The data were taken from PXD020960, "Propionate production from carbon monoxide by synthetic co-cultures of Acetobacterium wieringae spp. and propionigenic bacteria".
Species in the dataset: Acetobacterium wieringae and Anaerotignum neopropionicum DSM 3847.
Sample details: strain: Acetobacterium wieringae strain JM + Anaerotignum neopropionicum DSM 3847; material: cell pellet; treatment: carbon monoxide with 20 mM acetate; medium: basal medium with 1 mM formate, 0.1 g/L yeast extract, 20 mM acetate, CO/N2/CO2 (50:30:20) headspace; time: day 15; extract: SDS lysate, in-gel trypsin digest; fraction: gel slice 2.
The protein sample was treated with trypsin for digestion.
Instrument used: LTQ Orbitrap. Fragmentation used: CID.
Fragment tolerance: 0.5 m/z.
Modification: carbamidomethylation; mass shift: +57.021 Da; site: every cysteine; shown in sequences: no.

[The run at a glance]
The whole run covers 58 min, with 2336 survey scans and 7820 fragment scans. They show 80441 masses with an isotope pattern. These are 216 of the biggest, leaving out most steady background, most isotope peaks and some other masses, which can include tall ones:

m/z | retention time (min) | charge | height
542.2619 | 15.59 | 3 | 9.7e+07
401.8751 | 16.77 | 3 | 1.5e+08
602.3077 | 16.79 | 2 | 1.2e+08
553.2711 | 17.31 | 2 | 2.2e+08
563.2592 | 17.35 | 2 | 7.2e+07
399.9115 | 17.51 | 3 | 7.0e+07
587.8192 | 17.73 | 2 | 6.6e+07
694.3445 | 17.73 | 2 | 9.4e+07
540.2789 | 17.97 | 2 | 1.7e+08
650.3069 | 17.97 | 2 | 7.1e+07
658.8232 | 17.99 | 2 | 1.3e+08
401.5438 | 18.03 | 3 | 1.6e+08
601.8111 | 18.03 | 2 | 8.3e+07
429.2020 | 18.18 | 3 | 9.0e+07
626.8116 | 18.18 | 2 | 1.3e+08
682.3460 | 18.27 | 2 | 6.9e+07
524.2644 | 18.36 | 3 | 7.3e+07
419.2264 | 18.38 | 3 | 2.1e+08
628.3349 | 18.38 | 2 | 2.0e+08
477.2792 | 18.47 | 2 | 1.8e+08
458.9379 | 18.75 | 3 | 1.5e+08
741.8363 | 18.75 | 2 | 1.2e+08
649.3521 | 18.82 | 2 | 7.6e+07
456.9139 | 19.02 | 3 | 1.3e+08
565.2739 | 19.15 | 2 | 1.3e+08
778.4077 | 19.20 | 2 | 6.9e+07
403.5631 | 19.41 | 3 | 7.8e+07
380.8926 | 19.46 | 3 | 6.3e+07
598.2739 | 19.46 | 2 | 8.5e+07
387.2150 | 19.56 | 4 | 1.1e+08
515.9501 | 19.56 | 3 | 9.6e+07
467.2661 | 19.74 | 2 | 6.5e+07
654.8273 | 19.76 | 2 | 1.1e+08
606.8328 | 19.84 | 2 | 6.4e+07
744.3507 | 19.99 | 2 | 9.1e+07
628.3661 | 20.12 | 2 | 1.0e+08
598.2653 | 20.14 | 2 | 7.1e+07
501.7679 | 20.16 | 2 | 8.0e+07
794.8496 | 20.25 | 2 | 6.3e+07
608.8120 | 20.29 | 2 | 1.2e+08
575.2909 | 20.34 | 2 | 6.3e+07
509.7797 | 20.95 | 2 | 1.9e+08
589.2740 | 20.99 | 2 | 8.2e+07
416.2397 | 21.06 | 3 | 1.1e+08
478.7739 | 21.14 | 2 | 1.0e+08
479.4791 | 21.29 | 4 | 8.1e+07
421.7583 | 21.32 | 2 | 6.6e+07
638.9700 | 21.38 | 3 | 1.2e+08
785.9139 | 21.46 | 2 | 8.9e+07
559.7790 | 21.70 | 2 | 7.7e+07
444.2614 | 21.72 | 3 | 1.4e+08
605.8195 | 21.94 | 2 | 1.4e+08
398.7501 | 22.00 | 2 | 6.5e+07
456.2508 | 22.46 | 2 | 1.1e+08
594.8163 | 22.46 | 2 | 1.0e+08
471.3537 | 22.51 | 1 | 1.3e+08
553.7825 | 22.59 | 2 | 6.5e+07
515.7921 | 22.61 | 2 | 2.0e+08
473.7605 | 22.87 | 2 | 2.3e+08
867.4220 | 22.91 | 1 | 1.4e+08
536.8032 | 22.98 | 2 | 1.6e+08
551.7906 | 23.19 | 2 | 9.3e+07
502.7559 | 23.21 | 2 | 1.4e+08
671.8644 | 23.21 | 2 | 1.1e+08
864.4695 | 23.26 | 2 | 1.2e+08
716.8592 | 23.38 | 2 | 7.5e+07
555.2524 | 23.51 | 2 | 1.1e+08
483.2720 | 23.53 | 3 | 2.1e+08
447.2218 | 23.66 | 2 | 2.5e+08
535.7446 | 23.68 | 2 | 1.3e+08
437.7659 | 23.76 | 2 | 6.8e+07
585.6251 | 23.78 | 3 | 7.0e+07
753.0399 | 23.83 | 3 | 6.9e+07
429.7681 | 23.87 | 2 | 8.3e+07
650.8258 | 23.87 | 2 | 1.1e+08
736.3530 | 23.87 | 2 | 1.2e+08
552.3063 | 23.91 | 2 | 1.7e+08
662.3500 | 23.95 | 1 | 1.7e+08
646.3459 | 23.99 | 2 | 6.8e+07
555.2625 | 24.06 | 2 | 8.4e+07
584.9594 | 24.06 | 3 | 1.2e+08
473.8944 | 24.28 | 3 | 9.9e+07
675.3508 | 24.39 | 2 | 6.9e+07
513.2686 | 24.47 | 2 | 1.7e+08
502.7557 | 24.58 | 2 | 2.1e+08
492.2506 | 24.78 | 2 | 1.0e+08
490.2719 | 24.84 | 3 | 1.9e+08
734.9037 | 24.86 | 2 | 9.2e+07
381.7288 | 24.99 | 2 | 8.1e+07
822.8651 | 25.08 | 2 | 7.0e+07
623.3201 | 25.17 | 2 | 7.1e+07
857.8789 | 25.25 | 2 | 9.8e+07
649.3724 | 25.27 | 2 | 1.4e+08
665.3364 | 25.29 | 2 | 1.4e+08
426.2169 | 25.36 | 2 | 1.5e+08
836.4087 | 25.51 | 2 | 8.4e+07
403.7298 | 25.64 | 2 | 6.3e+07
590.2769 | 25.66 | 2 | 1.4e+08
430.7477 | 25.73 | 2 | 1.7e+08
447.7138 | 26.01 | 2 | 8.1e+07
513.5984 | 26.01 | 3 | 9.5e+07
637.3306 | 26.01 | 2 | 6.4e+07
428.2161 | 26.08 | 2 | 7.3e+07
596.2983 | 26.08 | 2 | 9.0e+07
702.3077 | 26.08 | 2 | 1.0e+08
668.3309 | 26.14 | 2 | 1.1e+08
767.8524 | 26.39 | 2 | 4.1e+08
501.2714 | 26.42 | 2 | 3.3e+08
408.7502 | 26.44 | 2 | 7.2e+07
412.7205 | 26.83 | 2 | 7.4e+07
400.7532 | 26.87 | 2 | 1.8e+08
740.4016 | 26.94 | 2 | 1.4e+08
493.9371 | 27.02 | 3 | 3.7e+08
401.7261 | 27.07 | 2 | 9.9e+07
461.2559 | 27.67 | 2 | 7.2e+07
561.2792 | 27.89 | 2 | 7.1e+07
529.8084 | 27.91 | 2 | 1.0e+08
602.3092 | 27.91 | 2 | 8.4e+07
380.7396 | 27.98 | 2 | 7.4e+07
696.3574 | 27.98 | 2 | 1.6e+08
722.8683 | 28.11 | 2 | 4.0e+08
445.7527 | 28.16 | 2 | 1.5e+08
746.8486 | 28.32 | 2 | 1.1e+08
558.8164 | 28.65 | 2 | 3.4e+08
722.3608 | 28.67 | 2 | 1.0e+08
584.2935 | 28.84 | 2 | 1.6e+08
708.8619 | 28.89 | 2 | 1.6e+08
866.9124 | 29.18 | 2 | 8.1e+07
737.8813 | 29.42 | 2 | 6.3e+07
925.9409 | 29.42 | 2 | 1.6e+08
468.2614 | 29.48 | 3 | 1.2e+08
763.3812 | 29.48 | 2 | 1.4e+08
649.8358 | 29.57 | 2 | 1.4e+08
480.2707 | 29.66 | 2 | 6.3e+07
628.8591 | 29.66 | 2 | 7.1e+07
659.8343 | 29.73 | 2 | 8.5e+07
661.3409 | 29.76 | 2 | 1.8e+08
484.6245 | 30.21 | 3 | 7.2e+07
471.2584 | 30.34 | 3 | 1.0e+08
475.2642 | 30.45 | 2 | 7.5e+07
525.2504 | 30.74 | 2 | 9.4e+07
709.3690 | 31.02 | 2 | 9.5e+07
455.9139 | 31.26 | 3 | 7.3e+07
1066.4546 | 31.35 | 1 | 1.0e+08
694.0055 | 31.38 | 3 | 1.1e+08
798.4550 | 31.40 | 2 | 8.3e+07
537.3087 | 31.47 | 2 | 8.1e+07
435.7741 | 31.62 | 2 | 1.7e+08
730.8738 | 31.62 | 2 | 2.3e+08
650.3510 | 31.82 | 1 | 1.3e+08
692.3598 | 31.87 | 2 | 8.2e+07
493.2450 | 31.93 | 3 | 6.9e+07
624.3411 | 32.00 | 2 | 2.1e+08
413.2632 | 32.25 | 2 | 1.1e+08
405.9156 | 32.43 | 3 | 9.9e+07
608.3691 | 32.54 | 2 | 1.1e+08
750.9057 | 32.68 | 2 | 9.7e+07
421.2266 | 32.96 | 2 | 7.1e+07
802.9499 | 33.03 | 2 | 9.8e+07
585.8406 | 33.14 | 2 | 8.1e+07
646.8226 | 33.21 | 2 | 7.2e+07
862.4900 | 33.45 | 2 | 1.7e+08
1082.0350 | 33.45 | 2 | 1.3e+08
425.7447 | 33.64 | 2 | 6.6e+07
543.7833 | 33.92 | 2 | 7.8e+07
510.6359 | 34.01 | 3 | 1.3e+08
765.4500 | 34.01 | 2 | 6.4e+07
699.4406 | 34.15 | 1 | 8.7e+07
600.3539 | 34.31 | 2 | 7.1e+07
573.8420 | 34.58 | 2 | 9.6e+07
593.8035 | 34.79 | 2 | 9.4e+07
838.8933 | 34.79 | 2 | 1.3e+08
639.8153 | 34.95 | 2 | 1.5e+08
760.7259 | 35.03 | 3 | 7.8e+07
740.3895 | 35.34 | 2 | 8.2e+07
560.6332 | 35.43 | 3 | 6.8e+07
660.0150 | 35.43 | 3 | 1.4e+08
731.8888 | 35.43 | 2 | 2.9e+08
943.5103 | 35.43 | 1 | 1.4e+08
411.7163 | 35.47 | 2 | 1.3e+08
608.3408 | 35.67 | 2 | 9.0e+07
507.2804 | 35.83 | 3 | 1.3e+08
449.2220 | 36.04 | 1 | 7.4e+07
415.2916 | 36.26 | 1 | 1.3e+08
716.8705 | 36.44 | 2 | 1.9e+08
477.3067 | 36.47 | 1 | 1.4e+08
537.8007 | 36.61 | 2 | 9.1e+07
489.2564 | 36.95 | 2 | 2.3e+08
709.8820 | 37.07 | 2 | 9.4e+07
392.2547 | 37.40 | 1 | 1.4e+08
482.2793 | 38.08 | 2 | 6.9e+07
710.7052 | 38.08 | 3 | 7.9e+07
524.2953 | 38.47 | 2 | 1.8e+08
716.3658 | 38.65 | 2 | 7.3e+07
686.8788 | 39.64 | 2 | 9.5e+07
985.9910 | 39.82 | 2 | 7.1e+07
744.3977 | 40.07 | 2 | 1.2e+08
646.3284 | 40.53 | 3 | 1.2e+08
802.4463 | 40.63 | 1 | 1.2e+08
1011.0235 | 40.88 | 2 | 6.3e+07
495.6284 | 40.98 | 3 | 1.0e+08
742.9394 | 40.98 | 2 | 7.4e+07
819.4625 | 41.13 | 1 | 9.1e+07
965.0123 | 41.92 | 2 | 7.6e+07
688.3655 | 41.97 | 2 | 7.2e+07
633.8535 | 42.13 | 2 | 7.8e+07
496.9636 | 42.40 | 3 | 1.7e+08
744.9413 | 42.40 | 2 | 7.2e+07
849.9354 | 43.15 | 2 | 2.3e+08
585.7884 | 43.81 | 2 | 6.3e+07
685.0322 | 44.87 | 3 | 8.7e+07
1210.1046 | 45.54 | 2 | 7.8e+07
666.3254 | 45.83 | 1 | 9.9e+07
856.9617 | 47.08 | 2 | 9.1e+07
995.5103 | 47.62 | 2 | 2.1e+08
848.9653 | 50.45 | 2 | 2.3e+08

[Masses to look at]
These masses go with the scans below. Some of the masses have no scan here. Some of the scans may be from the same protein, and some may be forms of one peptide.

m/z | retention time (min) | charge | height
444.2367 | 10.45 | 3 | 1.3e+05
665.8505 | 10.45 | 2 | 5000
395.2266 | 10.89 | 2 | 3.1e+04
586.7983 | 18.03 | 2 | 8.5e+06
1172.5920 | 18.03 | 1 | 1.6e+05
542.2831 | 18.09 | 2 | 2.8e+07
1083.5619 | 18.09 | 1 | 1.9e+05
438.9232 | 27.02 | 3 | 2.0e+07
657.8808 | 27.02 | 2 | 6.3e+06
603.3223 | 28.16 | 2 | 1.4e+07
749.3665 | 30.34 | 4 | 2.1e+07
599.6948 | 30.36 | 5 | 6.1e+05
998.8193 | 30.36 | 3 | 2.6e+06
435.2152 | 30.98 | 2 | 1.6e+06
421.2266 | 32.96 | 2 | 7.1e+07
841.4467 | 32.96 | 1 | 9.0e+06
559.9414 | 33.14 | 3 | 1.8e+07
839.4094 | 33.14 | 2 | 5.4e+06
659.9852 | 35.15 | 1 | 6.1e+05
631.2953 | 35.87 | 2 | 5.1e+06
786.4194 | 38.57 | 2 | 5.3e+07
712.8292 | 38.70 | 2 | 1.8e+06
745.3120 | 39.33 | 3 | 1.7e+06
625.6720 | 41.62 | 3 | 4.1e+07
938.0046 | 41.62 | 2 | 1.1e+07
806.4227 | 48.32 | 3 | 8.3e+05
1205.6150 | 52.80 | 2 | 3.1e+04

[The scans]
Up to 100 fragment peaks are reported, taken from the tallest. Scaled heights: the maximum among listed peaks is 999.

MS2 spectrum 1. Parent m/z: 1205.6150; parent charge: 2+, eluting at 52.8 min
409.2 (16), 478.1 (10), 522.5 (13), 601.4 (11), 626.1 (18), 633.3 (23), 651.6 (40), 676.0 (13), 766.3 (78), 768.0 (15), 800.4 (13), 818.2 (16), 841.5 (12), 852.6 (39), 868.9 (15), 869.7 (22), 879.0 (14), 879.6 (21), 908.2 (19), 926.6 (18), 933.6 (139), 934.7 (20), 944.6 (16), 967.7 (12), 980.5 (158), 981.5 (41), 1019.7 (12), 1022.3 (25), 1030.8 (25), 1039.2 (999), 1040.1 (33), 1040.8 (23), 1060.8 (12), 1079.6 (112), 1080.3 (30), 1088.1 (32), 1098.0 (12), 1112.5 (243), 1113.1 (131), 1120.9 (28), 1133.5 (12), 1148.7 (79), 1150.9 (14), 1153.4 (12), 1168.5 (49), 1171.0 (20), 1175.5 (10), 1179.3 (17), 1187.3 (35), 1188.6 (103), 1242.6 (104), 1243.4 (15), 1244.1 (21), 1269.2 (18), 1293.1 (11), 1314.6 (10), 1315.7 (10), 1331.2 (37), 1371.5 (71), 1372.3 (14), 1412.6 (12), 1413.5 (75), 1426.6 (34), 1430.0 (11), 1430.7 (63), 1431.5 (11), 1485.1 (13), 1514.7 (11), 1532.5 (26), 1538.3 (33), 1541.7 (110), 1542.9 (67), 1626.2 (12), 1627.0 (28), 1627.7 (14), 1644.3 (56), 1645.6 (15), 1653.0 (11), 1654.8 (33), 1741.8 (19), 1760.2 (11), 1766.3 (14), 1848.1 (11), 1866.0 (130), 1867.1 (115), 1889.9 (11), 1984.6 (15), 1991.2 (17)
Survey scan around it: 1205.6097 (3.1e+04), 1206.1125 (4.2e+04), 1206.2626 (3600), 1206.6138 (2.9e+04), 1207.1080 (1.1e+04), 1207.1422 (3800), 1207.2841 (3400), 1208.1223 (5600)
Possible sequences:
- DAFPNPNLGLEYVTLDELYAR (fairly high)
From: D-lactate dehydrogenase (ldhA, A0A136WBX3, Anaerotignum neopropionicum)
Ion assignments: 766.3: y6, 879.6: y7, 980.5: y8, 1079.6: y9, 1242.6: y10, 1371.5: y11, 1541.7: y13, 1654.8: y14, 1866.0: y16, 933.6: y16++, 1039.2: y18++, 1112.5: y19++, 1168.5: b11, 1430.7: b13, 633.3: y5-H2O, 852.6: b8-NH3, 1022.3: b10-NH3, 1413.5: b13-NH3, 981.5: y8 iso1, 1372.3: y11 iso1, 1867.1: y16 iso1

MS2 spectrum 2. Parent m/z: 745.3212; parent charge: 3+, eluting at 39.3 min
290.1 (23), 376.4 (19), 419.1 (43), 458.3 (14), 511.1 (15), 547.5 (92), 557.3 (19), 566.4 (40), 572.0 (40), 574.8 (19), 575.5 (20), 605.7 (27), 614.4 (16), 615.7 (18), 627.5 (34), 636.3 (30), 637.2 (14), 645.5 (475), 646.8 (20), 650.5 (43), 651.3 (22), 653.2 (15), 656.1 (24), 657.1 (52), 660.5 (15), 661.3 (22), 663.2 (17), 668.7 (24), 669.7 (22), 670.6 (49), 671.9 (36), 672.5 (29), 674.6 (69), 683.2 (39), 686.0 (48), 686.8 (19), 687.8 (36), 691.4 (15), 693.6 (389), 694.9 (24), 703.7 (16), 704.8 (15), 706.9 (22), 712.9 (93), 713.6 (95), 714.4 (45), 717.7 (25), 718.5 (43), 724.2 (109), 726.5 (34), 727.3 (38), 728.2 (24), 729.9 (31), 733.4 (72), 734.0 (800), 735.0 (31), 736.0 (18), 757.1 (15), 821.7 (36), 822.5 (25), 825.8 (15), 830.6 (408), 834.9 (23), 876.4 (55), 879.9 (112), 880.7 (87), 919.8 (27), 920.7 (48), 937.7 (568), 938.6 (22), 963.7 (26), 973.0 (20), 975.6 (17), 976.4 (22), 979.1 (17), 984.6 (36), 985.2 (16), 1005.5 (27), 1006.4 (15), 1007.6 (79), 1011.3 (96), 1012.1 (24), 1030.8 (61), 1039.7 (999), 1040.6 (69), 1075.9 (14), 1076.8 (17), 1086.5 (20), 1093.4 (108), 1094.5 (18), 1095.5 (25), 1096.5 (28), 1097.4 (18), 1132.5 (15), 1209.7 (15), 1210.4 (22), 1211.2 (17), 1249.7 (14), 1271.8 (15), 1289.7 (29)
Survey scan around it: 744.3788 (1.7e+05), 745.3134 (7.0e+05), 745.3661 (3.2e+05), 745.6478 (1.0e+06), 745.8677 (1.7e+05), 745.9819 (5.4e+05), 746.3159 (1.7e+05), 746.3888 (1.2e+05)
Possible sequences:
- GVGM[Oxidation]DVCEVEHEYFFEDR (fairly high)
From: D-lactate dehydrogenase (ldhA, A0A136WBX3, Anaerotignum neopropionicum)
Ion assignments: 290.1: y2, 566.4: y4, 713.6: y5, 876.4: y6, 1005.5: y7, 636.3: y9++, 686.0: y10++, 830.6: y12++, 879.9: y13++, 937.7: y14++, 1011.3: y15++, 1039.7: y16++, 693.6: y16+++, 834.9: b14++, 973.0: b16++, 714.4: y5 iso1, 1006.4: y7 iso1

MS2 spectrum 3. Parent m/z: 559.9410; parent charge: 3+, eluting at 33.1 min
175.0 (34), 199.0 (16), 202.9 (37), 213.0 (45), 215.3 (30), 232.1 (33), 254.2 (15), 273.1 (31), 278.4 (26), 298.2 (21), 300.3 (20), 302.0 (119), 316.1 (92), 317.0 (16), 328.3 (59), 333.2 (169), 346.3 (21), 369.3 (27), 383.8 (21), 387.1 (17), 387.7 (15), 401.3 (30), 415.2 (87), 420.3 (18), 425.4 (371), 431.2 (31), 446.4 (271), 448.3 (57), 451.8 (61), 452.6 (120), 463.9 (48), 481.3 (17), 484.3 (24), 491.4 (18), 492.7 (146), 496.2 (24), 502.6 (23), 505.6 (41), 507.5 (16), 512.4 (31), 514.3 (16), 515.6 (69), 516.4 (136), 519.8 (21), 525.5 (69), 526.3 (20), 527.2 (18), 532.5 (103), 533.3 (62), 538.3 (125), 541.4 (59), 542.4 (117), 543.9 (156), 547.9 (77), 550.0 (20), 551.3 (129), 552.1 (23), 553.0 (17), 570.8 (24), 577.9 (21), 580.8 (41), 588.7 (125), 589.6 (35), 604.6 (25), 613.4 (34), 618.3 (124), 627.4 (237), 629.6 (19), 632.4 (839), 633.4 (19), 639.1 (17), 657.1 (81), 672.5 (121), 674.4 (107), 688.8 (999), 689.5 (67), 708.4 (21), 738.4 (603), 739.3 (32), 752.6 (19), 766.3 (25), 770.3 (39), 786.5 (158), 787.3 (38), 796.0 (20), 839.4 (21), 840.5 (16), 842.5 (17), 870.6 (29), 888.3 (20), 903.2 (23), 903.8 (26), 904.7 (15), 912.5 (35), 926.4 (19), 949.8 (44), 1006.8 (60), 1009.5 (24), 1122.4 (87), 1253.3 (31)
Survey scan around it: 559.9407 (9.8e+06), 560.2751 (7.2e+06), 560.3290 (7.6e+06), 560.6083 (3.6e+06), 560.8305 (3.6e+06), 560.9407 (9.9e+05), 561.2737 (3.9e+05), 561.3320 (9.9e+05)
Possible sequences:
- SDVISLHCPLMPATH (high)
From: D-lactate dehydrogenase (ldhA, A0A136WBX3, Anaerotignum neopropionicum)
Ion assignments: 328.3: y3, 425.4: y4, 766.3: y7, 383.8: y7++, 926.4: y8, 463.9: y8++, 532.5: y9++, 588.7: y10++, 632.4: y11++, 688.8: y12++, 738.4: y13++, 492.7: y13+++, 796.0: y14++, 202.9: b2, 302.0: b3, 415.2: b4, 912.5: b8, 1009.5: b9, 1122.4: b10, 627.4: b11++, 538.3: y5-H2O, 618.3: b11-H2O++, 175.0: a2

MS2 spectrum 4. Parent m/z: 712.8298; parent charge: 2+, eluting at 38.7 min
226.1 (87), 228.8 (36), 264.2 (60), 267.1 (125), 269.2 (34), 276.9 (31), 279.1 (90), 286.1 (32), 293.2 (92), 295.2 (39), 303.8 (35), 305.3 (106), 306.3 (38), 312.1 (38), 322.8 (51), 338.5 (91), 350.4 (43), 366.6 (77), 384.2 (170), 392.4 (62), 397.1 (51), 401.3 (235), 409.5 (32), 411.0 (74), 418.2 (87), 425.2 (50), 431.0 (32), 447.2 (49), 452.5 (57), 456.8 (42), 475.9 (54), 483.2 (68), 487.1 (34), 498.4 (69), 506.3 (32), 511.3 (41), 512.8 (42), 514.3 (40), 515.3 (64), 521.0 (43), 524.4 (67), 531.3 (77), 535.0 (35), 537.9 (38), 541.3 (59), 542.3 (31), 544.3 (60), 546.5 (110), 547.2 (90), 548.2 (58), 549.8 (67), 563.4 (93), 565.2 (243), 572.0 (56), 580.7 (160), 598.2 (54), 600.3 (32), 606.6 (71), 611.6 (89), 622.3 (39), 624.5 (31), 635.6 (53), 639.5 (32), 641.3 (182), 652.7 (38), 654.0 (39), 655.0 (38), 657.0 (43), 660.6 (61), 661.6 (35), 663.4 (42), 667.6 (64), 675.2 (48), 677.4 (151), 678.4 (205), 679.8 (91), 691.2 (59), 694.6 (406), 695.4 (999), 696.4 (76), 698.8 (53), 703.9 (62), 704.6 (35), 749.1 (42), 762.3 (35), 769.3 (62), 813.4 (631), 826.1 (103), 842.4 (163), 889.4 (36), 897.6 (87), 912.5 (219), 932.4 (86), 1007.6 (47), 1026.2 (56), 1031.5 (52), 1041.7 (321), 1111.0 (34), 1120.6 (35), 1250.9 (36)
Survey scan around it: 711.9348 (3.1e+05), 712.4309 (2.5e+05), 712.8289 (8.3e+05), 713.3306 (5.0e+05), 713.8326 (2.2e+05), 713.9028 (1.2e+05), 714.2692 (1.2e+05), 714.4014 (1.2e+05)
Possible sequences:
- YGYEVTFFNER (high)
From: D-lactate dehydrogenase (ldhA, A0A136WBX3, Anaerotignum neopropionicum)
Ion assignments: 418.2: y3, 565.2: y4, 813.4: y6, 912.5: y7, 1041.7: y8, 384.2: b3, 1007.6: b8, 401.3: y3-NH3, 547.2: y4-H2O, 842.4: b7-H2O, 695.4: y5-NH3 or b6-H2O

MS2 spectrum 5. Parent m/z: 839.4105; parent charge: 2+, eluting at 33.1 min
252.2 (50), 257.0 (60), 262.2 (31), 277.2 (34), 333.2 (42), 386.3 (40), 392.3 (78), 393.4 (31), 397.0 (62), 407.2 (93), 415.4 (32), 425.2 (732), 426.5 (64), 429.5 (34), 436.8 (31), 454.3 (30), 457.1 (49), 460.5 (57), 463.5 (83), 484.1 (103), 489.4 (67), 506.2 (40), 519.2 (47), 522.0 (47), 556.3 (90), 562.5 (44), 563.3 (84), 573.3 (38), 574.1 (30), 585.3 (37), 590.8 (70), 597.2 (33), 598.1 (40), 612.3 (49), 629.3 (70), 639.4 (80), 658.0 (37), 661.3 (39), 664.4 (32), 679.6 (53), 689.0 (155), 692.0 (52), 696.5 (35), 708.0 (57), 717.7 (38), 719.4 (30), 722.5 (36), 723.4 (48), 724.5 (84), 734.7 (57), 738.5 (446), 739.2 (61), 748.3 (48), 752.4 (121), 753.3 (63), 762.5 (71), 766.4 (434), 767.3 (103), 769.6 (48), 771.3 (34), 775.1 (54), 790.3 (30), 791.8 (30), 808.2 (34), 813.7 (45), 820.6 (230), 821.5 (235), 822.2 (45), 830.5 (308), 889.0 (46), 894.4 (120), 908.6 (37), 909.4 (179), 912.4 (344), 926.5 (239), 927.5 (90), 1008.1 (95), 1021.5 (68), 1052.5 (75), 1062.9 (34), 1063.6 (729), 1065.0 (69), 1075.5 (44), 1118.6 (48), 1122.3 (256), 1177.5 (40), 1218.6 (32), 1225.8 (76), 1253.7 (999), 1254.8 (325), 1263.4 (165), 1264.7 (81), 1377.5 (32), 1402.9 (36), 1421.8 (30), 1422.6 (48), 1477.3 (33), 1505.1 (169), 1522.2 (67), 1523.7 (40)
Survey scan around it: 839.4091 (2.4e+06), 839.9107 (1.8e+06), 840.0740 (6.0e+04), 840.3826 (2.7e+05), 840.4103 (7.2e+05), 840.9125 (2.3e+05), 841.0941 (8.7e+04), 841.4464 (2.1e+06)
The same neutral mass as scan 3, at another charge and at about the same time. Recurring here: that scan's b4, b8, y4, y7, y8, y12++ and y13++.
Possible sequences:
- SDVISLHCPLMPATH (high)
From: D-lactate dehydrogenase (ldhA, A0A136WBX3, Anaerotignum neopropionicum)
Ion assignments: 425.2: y4, 556.3: y5, 766.4: y7, 926.5: y8, 1063.6: y9, 689.0: y12++, 738.5: y13++, 415.4: b4, 752.4: b7, 912.4: b8, 1253.7: b11, 1421.8: b13, 407.2: y4-H2O, 748.3: y7-H2O, 894.4: b8-H2O, 724.5: a7, 830.5: precursor-H2O++, 753.3: b7 iso1, 767.3: y7 iso1, 927.5: y8 iso1, 1254.8: b11 iso1

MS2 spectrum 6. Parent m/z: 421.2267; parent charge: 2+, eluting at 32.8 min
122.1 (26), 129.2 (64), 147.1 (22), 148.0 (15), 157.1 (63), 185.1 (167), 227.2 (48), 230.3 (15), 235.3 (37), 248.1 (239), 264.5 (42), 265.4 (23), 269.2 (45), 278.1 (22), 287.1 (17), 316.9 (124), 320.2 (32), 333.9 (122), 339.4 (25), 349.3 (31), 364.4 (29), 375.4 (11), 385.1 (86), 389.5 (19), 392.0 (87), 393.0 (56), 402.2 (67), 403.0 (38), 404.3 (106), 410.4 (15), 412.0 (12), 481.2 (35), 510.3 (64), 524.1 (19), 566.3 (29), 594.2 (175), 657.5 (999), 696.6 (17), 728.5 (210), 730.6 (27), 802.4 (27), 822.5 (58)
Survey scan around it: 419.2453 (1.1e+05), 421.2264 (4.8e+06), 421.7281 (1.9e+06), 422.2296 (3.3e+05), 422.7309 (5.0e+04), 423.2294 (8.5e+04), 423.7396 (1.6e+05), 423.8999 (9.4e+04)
Possible sequences:
- IAFFDTK (fairly high)
From: D-lactate dehydrogenase (ldhA, A0A136WBX3, Anaerotignum neopropionicum)
Ion assignments: 147.1: y1, 248.1: y2, 510.3: y4, 657.5: y5, 728.5: y6, 185.1: b2, 594.2: b5, 129.2: y1-H2O, 157.1: a2, 566.3: a5

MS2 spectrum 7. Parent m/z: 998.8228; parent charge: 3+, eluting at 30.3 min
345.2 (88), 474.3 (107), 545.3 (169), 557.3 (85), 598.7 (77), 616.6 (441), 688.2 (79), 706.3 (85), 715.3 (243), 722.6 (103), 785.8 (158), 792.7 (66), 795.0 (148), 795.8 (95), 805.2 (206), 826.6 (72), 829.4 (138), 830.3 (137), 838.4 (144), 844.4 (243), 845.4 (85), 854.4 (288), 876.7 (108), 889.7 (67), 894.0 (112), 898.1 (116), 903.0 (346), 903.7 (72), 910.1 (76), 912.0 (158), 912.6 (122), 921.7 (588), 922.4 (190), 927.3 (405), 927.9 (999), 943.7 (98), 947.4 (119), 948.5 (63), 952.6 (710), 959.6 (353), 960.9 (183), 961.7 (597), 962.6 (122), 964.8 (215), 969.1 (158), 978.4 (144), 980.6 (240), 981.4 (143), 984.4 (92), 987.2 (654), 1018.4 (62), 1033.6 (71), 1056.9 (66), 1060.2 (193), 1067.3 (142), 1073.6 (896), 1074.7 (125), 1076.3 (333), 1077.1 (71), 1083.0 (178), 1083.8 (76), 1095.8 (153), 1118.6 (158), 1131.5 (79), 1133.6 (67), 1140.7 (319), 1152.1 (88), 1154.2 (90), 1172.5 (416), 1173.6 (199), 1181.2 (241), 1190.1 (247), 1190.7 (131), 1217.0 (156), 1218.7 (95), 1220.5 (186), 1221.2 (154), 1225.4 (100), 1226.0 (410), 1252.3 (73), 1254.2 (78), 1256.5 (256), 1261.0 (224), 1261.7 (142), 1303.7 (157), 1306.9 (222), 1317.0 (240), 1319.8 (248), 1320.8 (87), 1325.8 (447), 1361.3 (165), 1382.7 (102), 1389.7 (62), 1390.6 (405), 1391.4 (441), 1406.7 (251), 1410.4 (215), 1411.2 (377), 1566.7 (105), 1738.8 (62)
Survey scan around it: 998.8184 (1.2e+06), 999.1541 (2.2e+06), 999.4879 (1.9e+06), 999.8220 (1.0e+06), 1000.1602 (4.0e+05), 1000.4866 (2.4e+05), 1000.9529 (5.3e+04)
Possible sequences:
- LTPATAHLAAGHDATCSFVNDEVAAEAVR (high)
From: D-lactate dehydrogenase (ldhA, A0A136WBX3, Anaerotignum neopropionicum)
Ion assignments: 345.2: y3, 474.3: y4, 545.3: y5, 616.6: y6, 844.4: y8, 959.6: y9, 1073.6: y10, 1172.5: y11, 1319.8: y12, 1406.7: y13, 1566.7: y14, 1738.8: y16, 927.3: y17++, 1060.2: y20++, 1095.8: y21++, 1152.1: y22++, 1220.5: y23++, 1306.9: y25++, 1390.6: y27++, 876.7: b9, 947.4: b10, 795.0: b16++, 838.4: b17++, 912.0: b18++, 961.7: b19++, 1018.4: b20++, 1076.3: b21++, 1140.7: b22++, 1190.1: b23++, 1226.0: b24++, 1261.0: b25++, 1325.8: b26++, 1361.3: b27++, 1389.7: y13-NH3, 829.4: b17-H2O++, 903.0: b18-H2O++, 952.6: b19-H2O++, 1131.5: b22-H2O++, 1181.2: b23-H2O++, 1252.3: b25-H2O++, 715.3: y7 or b15++, 1256.5: b13 or y24++, 845.4: y8 iso1, 948.5: b10 iso1, 1074.7: y10 iso1, 1173.6: y11 iso1, 1320.8: y12 iso1

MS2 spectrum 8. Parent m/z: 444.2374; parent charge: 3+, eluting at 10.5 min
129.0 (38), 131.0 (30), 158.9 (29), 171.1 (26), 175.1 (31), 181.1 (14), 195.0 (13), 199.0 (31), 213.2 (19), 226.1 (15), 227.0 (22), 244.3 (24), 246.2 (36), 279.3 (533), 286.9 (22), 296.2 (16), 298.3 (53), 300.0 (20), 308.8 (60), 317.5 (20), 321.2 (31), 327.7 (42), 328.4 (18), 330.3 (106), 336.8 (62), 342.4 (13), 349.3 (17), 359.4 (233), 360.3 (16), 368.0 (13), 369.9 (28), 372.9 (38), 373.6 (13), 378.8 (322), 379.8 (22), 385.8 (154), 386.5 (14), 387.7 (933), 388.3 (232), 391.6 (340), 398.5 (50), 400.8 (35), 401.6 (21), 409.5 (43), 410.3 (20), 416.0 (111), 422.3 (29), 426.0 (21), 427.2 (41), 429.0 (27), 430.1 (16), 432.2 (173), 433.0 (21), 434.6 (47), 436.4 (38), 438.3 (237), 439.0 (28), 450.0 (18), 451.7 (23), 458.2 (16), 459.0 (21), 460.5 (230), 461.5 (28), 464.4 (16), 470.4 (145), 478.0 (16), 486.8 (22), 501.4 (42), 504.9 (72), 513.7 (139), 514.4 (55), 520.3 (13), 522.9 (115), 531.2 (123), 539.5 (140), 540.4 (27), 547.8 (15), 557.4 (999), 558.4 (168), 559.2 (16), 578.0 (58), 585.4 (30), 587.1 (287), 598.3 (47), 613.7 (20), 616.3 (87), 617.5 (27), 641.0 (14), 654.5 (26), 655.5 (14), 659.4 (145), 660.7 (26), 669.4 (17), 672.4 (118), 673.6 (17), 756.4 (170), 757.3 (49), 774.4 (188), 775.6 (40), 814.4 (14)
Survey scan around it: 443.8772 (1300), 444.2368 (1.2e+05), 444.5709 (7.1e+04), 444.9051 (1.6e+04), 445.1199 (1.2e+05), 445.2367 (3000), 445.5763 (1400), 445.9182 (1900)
Possible sequences:
- SAKEDKDPTLAR (high)
From: D-lactate dehydrogenase (ldhA, A0A136WBX3, Anaerotignum neopropionicum)
Ion assignments: 175.1: y1, 246.2: y2, 359.4: y3, 460.5: y4, 557.4: y5, 279.3: y5++, 672.4: y6, 336.8: y6++, 400.8: y7++, 522.9: y9++, 587.1: y10++, 391.6: y10+++, 531.2: b5, 659.4: b6, 330.3: b6++, 774.4: b7, 387.7: b7++, 756.4: b7-H2O, 378.8: b7-H2O++, 438.3: precursor-H2O+++, 360.3: y3 iso1, 461.5: y4 iso1, 558.4: y5 iso1, 757.3: b7-H2O iso1, 775.6: b7 iso1

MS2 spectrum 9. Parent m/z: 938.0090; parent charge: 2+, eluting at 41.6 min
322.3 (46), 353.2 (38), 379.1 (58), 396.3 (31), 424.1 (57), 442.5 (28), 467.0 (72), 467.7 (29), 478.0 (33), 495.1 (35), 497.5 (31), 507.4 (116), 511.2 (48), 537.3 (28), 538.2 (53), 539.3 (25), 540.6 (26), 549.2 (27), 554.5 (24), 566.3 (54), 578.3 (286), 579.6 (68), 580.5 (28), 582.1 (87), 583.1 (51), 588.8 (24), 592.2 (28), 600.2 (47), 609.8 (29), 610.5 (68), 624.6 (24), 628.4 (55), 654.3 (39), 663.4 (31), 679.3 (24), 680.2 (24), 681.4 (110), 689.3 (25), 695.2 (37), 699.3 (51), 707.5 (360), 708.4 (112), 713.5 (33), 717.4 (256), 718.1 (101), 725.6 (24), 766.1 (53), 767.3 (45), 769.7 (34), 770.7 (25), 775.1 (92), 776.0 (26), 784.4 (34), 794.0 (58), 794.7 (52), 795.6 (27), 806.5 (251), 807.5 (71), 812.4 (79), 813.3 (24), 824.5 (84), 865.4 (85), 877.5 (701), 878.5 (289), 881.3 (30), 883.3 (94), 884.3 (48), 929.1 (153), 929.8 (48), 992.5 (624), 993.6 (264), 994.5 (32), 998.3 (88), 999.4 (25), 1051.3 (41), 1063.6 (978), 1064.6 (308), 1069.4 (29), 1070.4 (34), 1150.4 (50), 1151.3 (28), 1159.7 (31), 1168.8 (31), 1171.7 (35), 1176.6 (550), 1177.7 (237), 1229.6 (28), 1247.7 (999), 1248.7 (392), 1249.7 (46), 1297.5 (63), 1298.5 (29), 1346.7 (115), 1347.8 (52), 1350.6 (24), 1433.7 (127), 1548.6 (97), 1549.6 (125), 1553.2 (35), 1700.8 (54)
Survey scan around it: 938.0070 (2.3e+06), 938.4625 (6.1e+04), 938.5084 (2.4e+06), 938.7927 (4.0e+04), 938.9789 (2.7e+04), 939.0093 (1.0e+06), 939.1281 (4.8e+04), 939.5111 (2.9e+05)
Possible sequences:
- GGLVDSVALADAVEAGKFR (high)
From: D-lactate dehydrogenase (ldhA, A0A136WBX3, Anaerotignum neopropionicum)
Ion assignments: 322.3: y2, 507.4: y4, 578.3: y5, 707.5: y6, 806.5: y7, 877.5: y8, 992.5: y9, 1063.6: y10, 1176.6: y11, 588.8: y11++, 1247.7: y12, 1346.7: y13, 1433.7: y14, 717.4: y14++, 1548.6: y15, 775.1: y15++, 824.5: y16++, 628.4: b7, 699.3: b8, 812.4: b9, 883.3: b10, 689.3: y6-H2O, 1229.6: y12-H2O, 511.2: b6-H2O, 681.4: b8-H2O, 865.4: b10-H2O, 1350.6: b15-H2O, 600.2: a7, 784.4: a9, 929.1: precursor-H2O++, 708.4: y6 iso1, 807.5: y7 iso1, 813.3: b9 iso1, 878.5: y8 iso1, 884.3: b10 iso1, 993.6: y9 iso1, 1064.6: y10 iso1, 1177.7: y11 iso1, 1248.7: y12 iso1, 1347.8: y13 iso1

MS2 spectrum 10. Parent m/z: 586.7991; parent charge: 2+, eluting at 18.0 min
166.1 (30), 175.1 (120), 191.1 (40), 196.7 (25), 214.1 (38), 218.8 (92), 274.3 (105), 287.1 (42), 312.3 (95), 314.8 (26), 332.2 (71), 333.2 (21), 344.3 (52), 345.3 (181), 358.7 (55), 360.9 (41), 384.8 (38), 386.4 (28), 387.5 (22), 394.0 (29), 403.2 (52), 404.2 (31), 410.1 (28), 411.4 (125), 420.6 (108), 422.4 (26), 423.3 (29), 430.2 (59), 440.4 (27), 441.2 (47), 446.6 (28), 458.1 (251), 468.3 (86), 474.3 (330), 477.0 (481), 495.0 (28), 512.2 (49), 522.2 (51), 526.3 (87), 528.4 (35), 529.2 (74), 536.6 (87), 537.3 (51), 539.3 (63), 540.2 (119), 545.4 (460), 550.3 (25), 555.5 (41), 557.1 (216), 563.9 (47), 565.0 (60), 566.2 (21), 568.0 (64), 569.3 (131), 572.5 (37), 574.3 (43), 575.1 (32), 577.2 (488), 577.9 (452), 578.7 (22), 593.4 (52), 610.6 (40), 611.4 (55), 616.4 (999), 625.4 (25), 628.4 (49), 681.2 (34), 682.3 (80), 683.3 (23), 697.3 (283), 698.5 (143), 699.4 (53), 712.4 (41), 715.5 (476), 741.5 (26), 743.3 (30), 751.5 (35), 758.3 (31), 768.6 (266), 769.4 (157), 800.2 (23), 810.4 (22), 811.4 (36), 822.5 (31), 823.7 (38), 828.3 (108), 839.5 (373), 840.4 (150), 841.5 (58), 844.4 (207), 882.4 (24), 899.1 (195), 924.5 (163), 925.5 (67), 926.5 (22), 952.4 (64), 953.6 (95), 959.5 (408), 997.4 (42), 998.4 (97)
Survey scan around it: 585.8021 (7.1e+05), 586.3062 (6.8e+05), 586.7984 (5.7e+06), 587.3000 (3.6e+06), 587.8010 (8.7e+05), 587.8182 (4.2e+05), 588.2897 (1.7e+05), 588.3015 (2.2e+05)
Relative to scan 7, the neutral mass is about 1821.86 Da lighter. The peaks in common include scan 7's y3, y4, y5, y6, y8 and y9.
Possible sequences:
- VNDEVAAEAVR (high)
From: D-lactate dehydrogenase (ldhA, A0A136WBX3, Anaerotignum neopropionicum)
Ion assignments: 175.1: y1, 274.3: y2, 345.3: y3, 474.3: y4, 545.4: y5, 616.4: y6, 715.5: y7, 844.4: y8, 959.5: y9, 214.1: b2, 458.1: b4, 557.1: b5, 828.3: b8, 998.4: b10, 697.3: y7-H2O, 312.3: b3-NH3, 441.2: b4-NH3, 539.3: b5-H2O, 540.2: b5-NH3, 682.3: b7-NH3, 810.4: b8-H2O, 811.4: b8-NH3, 882.4: b9-NH3, 430.2: a4, 683.3: b7-NH3 iso1

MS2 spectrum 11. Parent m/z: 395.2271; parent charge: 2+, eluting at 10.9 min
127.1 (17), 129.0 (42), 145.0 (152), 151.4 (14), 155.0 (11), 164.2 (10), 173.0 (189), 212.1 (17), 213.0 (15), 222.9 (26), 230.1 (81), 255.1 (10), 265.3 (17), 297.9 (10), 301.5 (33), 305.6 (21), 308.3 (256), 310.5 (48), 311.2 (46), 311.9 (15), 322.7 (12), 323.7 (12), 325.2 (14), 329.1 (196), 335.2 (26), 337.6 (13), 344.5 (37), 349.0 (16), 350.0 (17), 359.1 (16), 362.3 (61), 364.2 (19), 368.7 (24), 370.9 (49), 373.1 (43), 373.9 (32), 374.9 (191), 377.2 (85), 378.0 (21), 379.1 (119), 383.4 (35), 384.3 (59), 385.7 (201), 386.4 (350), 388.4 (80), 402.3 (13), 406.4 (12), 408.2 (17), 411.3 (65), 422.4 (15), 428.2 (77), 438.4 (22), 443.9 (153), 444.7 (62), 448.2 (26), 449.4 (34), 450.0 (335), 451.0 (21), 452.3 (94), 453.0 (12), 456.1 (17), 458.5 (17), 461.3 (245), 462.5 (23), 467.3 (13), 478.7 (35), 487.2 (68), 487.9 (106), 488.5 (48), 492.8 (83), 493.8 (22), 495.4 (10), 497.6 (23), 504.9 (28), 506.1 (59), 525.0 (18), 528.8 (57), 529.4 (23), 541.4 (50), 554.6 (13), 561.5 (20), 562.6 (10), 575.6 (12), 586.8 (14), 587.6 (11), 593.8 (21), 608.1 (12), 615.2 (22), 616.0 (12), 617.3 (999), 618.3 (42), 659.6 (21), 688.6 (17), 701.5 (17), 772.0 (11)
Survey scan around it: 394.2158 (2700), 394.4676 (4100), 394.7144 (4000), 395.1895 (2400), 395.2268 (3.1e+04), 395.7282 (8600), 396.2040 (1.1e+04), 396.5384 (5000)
Possible sequences:
- TAGVVGTGK (high)
From: D-lactate dehydrogenase (ldhA, A0A136WBX3, Anaerotignum neopropionicum)
Ion assignments: 362.3: y4, 461.3: y5, 617.3: y7, 173.0: b2, 230.1: b3, 329.1: b4, 428.2: b5, 311.2: b4-H2O, 145.0: a2, 386.4: precursor-H2O++, 618.3: y7 iso1

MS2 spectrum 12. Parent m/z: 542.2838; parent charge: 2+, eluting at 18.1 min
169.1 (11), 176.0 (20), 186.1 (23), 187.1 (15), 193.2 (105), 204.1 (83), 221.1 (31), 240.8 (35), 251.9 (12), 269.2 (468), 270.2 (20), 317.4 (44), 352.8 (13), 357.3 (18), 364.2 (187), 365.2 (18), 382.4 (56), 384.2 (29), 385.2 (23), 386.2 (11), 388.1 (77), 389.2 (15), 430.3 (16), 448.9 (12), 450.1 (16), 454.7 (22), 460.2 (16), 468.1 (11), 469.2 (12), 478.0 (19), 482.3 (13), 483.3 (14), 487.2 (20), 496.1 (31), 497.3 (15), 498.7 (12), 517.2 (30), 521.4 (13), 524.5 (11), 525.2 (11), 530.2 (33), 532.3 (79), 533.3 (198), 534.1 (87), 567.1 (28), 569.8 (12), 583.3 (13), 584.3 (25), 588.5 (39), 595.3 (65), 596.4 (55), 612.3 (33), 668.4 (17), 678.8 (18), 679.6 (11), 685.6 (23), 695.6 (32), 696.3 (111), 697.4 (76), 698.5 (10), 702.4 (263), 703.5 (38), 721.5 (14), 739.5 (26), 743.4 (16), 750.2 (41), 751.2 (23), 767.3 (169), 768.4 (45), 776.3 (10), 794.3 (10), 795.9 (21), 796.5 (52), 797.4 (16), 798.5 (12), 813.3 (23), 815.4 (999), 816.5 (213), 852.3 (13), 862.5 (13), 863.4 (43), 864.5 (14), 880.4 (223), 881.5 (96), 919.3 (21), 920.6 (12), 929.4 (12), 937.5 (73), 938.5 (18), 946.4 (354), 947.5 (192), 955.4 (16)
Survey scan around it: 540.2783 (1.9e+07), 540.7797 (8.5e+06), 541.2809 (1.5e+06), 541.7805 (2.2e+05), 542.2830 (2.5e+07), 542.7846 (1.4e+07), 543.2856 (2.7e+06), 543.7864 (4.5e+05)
Possible sequences:
- HMINAEAIGK (high)
From: D-lactate dehydrogenase (ldhA, A0A136WBX3, Anaerotignum neopropionicum)
Ion assignments: 204.1: y2, 317.4: y3, 388.1: y4, 588.5: y6, 702.4: y7, 815.4: y8, 946.4: y9, 269.2: b2, 382.4: b3, 496.1: b4, 696.3: b6, 767.3: b7, 880.4: b8, 937.5: b9, 186.1: y2-H2O, 364.2: b3-H2O, 863.4: b8-NH3, 919.3: b9-H2O, 533.3: precursor-H2O++, 365.2: b3-H2O iso1, 389.2: y4 iso1, 703.5: y7 iso1, 768.4: b7 iso1, 816.5: y8 iso1, 864.5: b8-NH3 iso1, 881.5: b8 iso1, 938.5: b9 iso1, 947.5: y9 iso1

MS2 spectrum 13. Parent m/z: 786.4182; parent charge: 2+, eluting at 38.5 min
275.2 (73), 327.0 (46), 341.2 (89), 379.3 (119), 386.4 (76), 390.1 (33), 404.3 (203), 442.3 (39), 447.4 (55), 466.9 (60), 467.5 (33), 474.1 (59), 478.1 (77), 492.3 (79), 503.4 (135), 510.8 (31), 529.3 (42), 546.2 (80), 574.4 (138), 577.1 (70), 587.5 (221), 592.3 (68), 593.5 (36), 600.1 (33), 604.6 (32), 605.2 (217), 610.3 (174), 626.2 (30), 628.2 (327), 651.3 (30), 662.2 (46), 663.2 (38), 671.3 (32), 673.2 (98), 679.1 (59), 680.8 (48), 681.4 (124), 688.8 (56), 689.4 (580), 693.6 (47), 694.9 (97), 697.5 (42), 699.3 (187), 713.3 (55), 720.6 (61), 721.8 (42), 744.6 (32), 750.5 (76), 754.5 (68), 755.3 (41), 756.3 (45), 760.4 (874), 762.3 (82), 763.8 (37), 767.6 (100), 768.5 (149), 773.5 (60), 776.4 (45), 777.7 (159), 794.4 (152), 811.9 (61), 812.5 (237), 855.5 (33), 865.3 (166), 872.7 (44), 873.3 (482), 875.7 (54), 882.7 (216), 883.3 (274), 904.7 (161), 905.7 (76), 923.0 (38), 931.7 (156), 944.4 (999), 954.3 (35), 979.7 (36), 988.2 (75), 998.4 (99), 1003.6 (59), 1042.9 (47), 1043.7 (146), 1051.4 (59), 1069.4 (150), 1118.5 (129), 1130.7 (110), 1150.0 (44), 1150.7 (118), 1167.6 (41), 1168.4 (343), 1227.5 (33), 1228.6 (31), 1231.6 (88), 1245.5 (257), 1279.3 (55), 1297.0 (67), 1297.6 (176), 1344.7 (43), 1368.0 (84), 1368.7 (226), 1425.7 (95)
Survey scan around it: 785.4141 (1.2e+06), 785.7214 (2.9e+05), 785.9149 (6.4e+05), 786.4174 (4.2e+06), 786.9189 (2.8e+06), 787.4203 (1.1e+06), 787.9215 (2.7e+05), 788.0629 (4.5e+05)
Against scan 9, the neutral mass is about 303.18 Da lighter. Recurring here: scan 9's b7, b8, b9 and b10. Shifted by that mass: that scan's y5 to 275.2 (y3 here), y6 to 404.3 (y4 here), y7 to 503.4 (y5 here), y8 to 574.4 (y6 here), y9 to 689.4 (y7 here).
Possible sequences:
- GGLVDSVALADAVEAGK (high)
From: D-lactate dehydrogenase (ldhA, A0A136WBX3, Anaerotignum neopropionicum)
Ion assignments: 275.2: y3, 404.3: y4, 503.4: y5, 574.4: y6, 689.4: y7, 760.4: y8, 873.3: y9, 944.4: y10, 1043.7: y11, 1130.7: y12, 1245.5: y13, 1344.7: y14, 327.0: b4, 529.3: b6, 628.2: b7, 699.3: b8, 812.5: b9, 883.3: b10, 998.4: b11, 1069.4: b12, 1168.4: b13, 1297.6: b14, 1368.7: b15, 1425.7: b16, 1227.5: y13-H2O, 610.3: b7-H2O, 794.4: b9-H2O, 865.3: b10-H2O, 1051.4: b12-H2O, 1150.7: b13-H2O

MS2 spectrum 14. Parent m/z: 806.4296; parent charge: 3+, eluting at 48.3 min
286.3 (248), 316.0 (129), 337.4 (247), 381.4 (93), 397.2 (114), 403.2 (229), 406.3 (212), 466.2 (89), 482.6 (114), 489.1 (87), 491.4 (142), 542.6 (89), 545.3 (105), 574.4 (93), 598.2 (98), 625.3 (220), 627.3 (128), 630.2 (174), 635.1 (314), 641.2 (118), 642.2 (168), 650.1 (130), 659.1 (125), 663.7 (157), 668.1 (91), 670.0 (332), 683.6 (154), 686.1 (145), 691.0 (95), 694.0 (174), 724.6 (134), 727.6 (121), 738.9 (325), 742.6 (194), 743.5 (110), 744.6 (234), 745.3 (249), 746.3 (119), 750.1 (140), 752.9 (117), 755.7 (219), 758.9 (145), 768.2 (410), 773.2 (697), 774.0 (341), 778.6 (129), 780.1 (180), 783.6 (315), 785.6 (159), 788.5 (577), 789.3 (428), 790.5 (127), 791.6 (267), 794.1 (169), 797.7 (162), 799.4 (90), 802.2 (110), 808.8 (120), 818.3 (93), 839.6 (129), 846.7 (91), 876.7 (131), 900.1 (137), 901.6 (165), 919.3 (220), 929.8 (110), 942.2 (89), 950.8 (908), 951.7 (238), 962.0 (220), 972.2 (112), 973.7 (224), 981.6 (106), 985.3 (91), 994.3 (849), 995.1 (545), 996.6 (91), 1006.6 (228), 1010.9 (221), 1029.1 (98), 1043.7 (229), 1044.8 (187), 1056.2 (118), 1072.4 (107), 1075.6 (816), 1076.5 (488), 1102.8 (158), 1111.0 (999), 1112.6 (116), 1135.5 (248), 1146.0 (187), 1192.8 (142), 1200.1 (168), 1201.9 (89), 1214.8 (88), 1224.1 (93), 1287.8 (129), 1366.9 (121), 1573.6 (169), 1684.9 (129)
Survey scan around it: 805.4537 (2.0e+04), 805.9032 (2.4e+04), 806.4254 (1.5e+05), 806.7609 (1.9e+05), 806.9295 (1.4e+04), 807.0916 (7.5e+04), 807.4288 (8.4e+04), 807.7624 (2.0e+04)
Possible sequences:
- VPAYSPESVAEQGAALLM[Oxidation]AVNRK (medium)
From: D-lactate dehydrogenase (ldhA, A0A136WBX3, Anaerotignum neopropionicum), if the peptide is right
Ion assignments: 1287.8: y12, 744.6: y14++, 794.1: y15++, 950.8: y18++, 994.3: y19++, 1075.6: y20++, 1111.0: y21++, 694.0: b14++

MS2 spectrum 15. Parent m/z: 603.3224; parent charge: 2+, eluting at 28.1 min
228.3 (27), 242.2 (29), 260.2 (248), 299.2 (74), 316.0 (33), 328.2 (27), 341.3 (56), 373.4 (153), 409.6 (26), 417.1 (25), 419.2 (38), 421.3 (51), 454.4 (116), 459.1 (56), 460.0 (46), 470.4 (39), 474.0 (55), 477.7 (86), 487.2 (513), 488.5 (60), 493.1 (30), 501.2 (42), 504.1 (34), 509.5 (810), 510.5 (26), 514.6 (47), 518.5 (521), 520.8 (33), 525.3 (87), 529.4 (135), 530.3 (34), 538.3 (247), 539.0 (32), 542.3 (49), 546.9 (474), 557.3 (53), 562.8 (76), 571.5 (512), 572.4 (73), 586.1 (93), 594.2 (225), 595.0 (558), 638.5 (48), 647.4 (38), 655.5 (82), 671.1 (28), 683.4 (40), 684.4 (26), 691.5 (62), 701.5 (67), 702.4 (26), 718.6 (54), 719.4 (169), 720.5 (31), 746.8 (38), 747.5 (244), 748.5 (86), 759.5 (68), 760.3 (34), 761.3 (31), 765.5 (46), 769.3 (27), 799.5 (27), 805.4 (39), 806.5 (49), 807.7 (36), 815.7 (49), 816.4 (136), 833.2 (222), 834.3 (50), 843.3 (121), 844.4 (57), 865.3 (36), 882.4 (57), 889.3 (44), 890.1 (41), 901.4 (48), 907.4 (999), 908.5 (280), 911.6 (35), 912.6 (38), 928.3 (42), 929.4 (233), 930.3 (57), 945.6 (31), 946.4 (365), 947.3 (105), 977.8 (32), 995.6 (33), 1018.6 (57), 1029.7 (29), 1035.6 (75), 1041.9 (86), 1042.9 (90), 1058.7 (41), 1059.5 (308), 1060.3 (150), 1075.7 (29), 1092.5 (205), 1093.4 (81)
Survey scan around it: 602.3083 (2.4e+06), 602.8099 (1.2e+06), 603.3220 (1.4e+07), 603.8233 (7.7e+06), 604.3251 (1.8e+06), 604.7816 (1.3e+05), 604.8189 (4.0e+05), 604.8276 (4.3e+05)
Possible sequences:
- IGQCM[Oxidation]INILK (high)
From: D-lactate dehydrogenase (ldhA, A0A136WBX3, Anaerotignum neopropionicum)
Ion assignments: 260.2: y2, 373.4: y3, 487.2: y4, 747.5: y6, 907.4: y7, 454.4: y7++, 1035.6: y8, 518.5: y8++, 1092.5: y9, 546.9: y9++, 299.2: b3, 459.1: b4, 719.4: b6, 833.2: b7, 946.4: b8, 1059.5: b9, 816.4: b7-NH3, 929.4: b8-NH3, 594.2: precursor-H2O++, 720.5: b6 iso1, 748.5: y6 iso1, 834.3: b7 iso1, 908.5: y7 iso1, 930.3: b8-NH3 iso1, 947.3: b8 iso1, 1060.3: b9 iso1, 1093.4: y9 iso1

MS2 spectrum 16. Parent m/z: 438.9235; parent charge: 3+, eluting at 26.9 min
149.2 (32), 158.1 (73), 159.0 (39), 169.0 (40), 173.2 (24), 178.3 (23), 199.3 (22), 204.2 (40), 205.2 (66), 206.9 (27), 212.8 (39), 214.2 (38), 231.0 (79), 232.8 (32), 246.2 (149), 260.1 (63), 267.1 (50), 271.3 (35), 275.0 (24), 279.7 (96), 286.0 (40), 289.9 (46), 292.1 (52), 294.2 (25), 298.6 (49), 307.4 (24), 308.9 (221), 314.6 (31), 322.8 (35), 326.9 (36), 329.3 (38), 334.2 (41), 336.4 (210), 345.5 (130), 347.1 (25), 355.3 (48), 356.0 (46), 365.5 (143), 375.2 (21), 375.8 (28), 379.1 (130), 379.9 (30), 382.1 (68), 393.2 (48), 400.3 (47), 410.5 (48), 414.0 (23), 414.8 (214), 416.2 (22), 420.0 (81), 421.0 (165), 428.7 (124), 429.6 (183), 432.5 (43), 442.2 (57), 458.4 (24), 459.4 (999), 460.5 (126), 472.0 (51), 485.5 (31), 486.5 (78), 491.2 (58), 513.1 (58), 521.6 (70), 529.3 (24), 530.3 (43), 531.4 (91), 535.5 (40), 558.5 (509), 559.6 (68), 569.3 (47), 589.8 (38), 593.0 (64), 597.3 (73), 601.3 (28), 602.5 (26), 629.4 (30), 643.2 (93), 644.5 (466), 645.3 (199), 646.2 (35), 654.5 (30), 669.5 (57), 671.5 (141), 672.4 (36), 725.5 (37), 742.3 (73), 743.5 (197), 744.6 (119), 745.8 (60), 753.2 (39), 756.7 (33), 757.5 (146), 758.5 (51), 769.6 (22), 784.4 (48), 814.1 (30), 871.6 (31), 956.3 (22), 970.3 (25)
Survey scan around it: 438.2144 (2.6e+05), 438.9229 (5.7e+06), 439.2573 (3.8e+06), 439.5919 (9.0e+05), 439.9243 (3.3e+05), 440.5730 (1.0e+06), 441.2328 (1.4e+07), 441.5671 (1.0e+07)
Possible sequences:
- MKDGVILVNVAR (high)
From: D-lactate dehydrogenase (ldhA, A0A136WBX3, Anaerotignum neopropionicum)
Ion assignments: 246.2: y2, 345.5: y3, 459.4: y4, 558.5: y5, 671.5: y6, 336.4: y6++, 375.2: b3, 531.4: b5, 644.5: b6, 757.5: b7, 379.1: b7++, 428.7: b8++, 420.0: b8-H2O++, 460.5: y4 iso1, 559.6: y5 iso1, 645.3: b6 iso1, 672.4: y6 iso1, 758.5: b7 iso1

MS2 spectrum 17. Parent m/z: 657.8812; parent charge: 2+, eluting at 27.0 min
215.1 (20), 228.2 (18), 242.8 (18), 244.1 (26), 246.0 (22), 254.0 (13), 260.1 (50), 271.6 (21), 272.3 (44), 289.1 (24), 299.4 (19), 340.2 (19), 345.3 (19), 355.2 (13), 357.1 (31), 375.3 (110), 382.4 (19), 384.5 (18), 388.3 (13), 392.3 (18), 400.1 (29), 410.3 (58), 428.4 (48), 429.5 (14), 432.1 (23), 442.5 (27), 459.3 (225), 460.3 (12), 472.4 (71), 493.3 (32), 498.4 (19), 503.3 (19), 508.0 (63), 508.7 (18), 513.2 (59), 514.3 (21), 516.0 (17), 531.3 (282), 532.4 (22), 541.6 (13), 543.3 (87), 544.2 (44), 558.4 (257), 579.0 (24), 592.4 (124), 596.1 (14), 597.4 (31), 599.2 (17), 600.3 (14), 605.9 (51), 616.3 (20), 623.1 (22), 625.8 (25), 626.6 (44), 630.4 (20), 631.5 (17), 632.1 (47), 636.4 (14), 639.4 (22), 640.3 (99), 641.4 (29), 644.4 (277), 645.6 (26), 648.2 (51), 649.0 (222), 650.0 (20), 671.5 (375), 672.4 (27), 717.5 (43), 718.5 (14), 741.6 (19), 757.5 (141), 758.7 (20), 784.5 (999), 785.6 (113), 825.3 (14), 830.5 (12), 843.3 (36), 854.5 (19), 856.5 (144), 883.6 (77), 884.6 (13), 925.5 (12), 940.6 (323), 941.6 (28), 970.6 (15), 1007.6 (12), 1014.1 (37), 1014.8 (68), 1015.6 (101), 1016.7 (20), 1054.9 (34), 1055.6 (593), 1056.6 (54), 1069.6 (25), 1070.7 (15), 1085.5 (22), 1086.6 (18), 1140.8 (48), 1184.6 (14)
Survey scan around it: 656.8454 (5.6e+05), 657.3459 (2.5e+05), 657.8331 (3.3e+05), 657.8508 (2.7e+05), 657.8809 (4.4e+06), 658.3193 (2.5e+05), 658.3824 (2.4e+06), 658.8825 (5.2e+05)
Same neutral mass as scan 16, in a different charge state and at about the same time. The peaks in common include that scan's b3, b5, b6, b7, y4, y5 and y6.
Possible sequences:
- MKDGVILVNVAR (high)
From: D-lactate dehydrogenase (ldhA, A0A136WBX3, Anaerotignum neopropionicum)
Ion assignments: 459.3: y4, 558.4: y5, 671.5: y6, 784.5: y7, 883.6: y8, 940.6: y9, 1055.6: y10, 592.4: y11++, 260.1: b2, 375.3: b3, 432.1: b4, 531.3: b5, 644.4: b6, 757.5: b7, 856.5: b8, 1069.6: b10, 1140.8: b11, 357.1: b3-H2O, 513.2: b5-H2O, 649.0: precursor-H2O++, 460.3: y4 iso1, 532.4: b5 iso1, 672.4: y6 iso1, 758.7: b7 iso1, 785.6: y7 iso1, 884.6: y8 iso1, 941.6: y9 iso1, 1056.6: y10 iso1, 1070.7: b10 iso1

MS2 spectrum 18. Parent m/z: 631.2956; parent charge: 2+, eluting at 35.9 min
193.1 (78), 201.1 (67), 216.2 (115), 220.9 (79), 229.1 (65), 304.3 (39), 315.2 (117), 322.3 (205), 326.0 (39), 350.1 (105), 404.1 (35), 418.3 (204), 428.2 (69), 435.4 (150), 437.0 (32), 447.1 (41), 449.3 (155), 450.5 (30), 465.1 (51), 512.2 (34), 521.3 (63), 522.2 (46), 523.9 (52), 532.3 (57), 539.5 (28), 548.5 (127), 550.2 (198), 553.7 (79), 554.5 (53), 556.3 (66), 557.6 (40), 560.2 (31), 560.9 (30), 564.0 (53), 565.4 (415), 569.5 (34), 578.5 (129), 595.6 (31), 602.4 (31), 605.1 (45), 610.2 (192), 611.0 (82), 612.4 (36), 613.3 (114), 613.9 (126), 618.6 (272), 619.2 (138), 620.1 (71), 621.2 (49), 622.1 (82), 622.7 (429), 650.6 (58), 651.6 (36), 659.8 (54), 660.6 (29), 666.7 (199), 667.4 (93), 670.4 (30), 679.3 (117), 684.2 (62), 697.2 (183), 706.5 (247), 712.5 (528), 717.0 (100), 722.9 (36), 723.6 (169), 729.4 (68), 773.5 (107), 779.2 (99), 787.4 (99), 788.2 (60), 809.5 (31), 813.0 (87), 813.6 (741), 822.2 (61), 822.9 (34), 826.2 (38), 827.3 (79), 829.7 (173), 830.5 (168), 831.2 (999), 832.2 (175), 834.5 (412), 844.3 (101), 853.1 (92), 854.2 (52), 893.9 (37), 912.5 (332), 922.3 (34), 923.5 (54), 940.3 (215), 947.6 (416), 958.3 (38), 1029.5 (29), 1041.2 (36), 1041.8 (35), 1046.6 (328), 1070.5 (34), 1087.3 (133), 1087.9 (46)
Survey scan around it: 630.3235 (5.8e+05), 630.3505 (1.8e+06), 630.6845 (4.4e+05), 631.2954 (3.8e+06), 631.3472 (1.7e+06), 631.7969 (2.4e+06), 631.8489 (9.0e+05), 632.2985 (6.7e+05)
Against scan 4, this peptide measures about 163.07 Da lighter. Shared peaks include that scan's y3, y4, y6 and y7. Moved by the same mass: scan 4's b8 to 844.3 (b7 here).
Possible sequences:
- GYEVTFFNER (high)
From: D-lactate dehydrogenase (ldhA, A0A136WBX3, Anaerotignum neopropionicum)
Ion assignments: 304.3: y2, 418.3: y3, 565.4: y4, 712.5: y5, 813.6: y6, 912.5: y7, 350.1: b3, 449.3: b4, 844.3: b7, 532.3: b5-H2O, 679.3: b6-H2O, 1070.5: b9-NH3, 193.1: a2, 322.3: a3, 622.7: precursor-H2O++, 450.5: b4 iso1

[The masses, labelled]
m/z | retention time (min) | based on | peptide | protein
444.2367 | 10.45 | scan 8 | SAKEDKDPTLAR | ldhA
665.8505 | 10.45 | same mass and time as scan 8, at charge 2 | SAKEDKDPTLAR | ldhA
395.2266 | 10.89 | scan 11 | TAGVVGTGK | ldhA
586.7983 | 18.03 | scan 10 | VNDEVAAEAVR | ldhA
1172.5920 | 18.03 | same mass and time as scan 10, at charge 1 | VNDEVAAEAVR | ldhA
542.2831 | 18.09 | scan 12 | HMINAEAIGK | ldhA
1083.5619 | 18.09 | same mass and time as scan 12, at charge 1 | HMINAEAIGK | ldhA
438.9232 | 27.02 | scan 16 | MKDGVILVNVAR | ldhA
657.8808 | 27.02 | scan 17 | MKDGVILVNVAR | ldhA
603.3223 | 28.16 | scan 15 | IGQCM[Oxidation]INILK | ldhA
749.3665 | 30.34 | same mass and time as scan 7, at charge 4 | LTPATAHLAAGHDATCSFVNDEVAAEAVR | ldhA
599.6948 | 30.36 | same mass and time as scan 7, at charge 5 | LTPATAHLAAGHDATCSFVNDEVAAEAVR | ldhA
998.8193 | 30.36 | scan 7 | LTPATAHLAAGHDATCSFVNDEVAAEAVR | ldhA
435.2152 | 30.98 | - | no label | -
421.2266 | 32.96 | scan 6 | IAFFDTK | ldhA
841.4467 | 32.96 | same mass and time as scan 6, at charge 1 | IAFFDTK | ldhA
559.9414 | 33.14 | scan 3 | SDVISLHCPLMPATH | ldhA
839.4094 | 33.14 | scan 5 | SDVISLHCPLMPATH | ldhA
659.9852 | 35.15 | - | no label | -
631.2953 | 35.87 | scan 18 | GYEVTFFNER | ldhA
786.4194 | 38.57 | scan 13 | GGLVDSVALADAVEAGK | ldhA
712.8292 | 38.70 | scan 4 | YGYEVTFFNER | ldhA
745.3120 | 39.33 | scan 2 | GVGM[Oxidation]DVCEVEHEYFFEDR | ldhA
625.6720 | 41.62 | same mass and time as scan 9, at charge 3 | GGLVDSVALADAVEAGKFR | ldhA
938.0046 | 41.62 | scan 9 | GGLVDSVALADAVEAGKFR | ldhA
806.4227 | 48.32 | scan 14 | VPAYSPESVAEQGAALLM[Oxidation]AVNRK (uncertain) | ldhA, if the peptide is right
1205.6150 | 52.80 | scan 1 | DAFPNPNLGLEYVTLDELYAR | ldhA

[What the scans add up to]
- Scans 1, 2, 3, 4, 5, 6, 7, 8, 9, 10, 11, 12, 13, 15, 16, 17 and 18: 15 peptides of D-lactate dehydrogenase (ldhA, A0A136WBX3, Anaerotignum neopropionicum). These scans cover residues 3-9, 23-62, 146-164 and 174-280 of its 326 residues. Scan 14 may belong here too.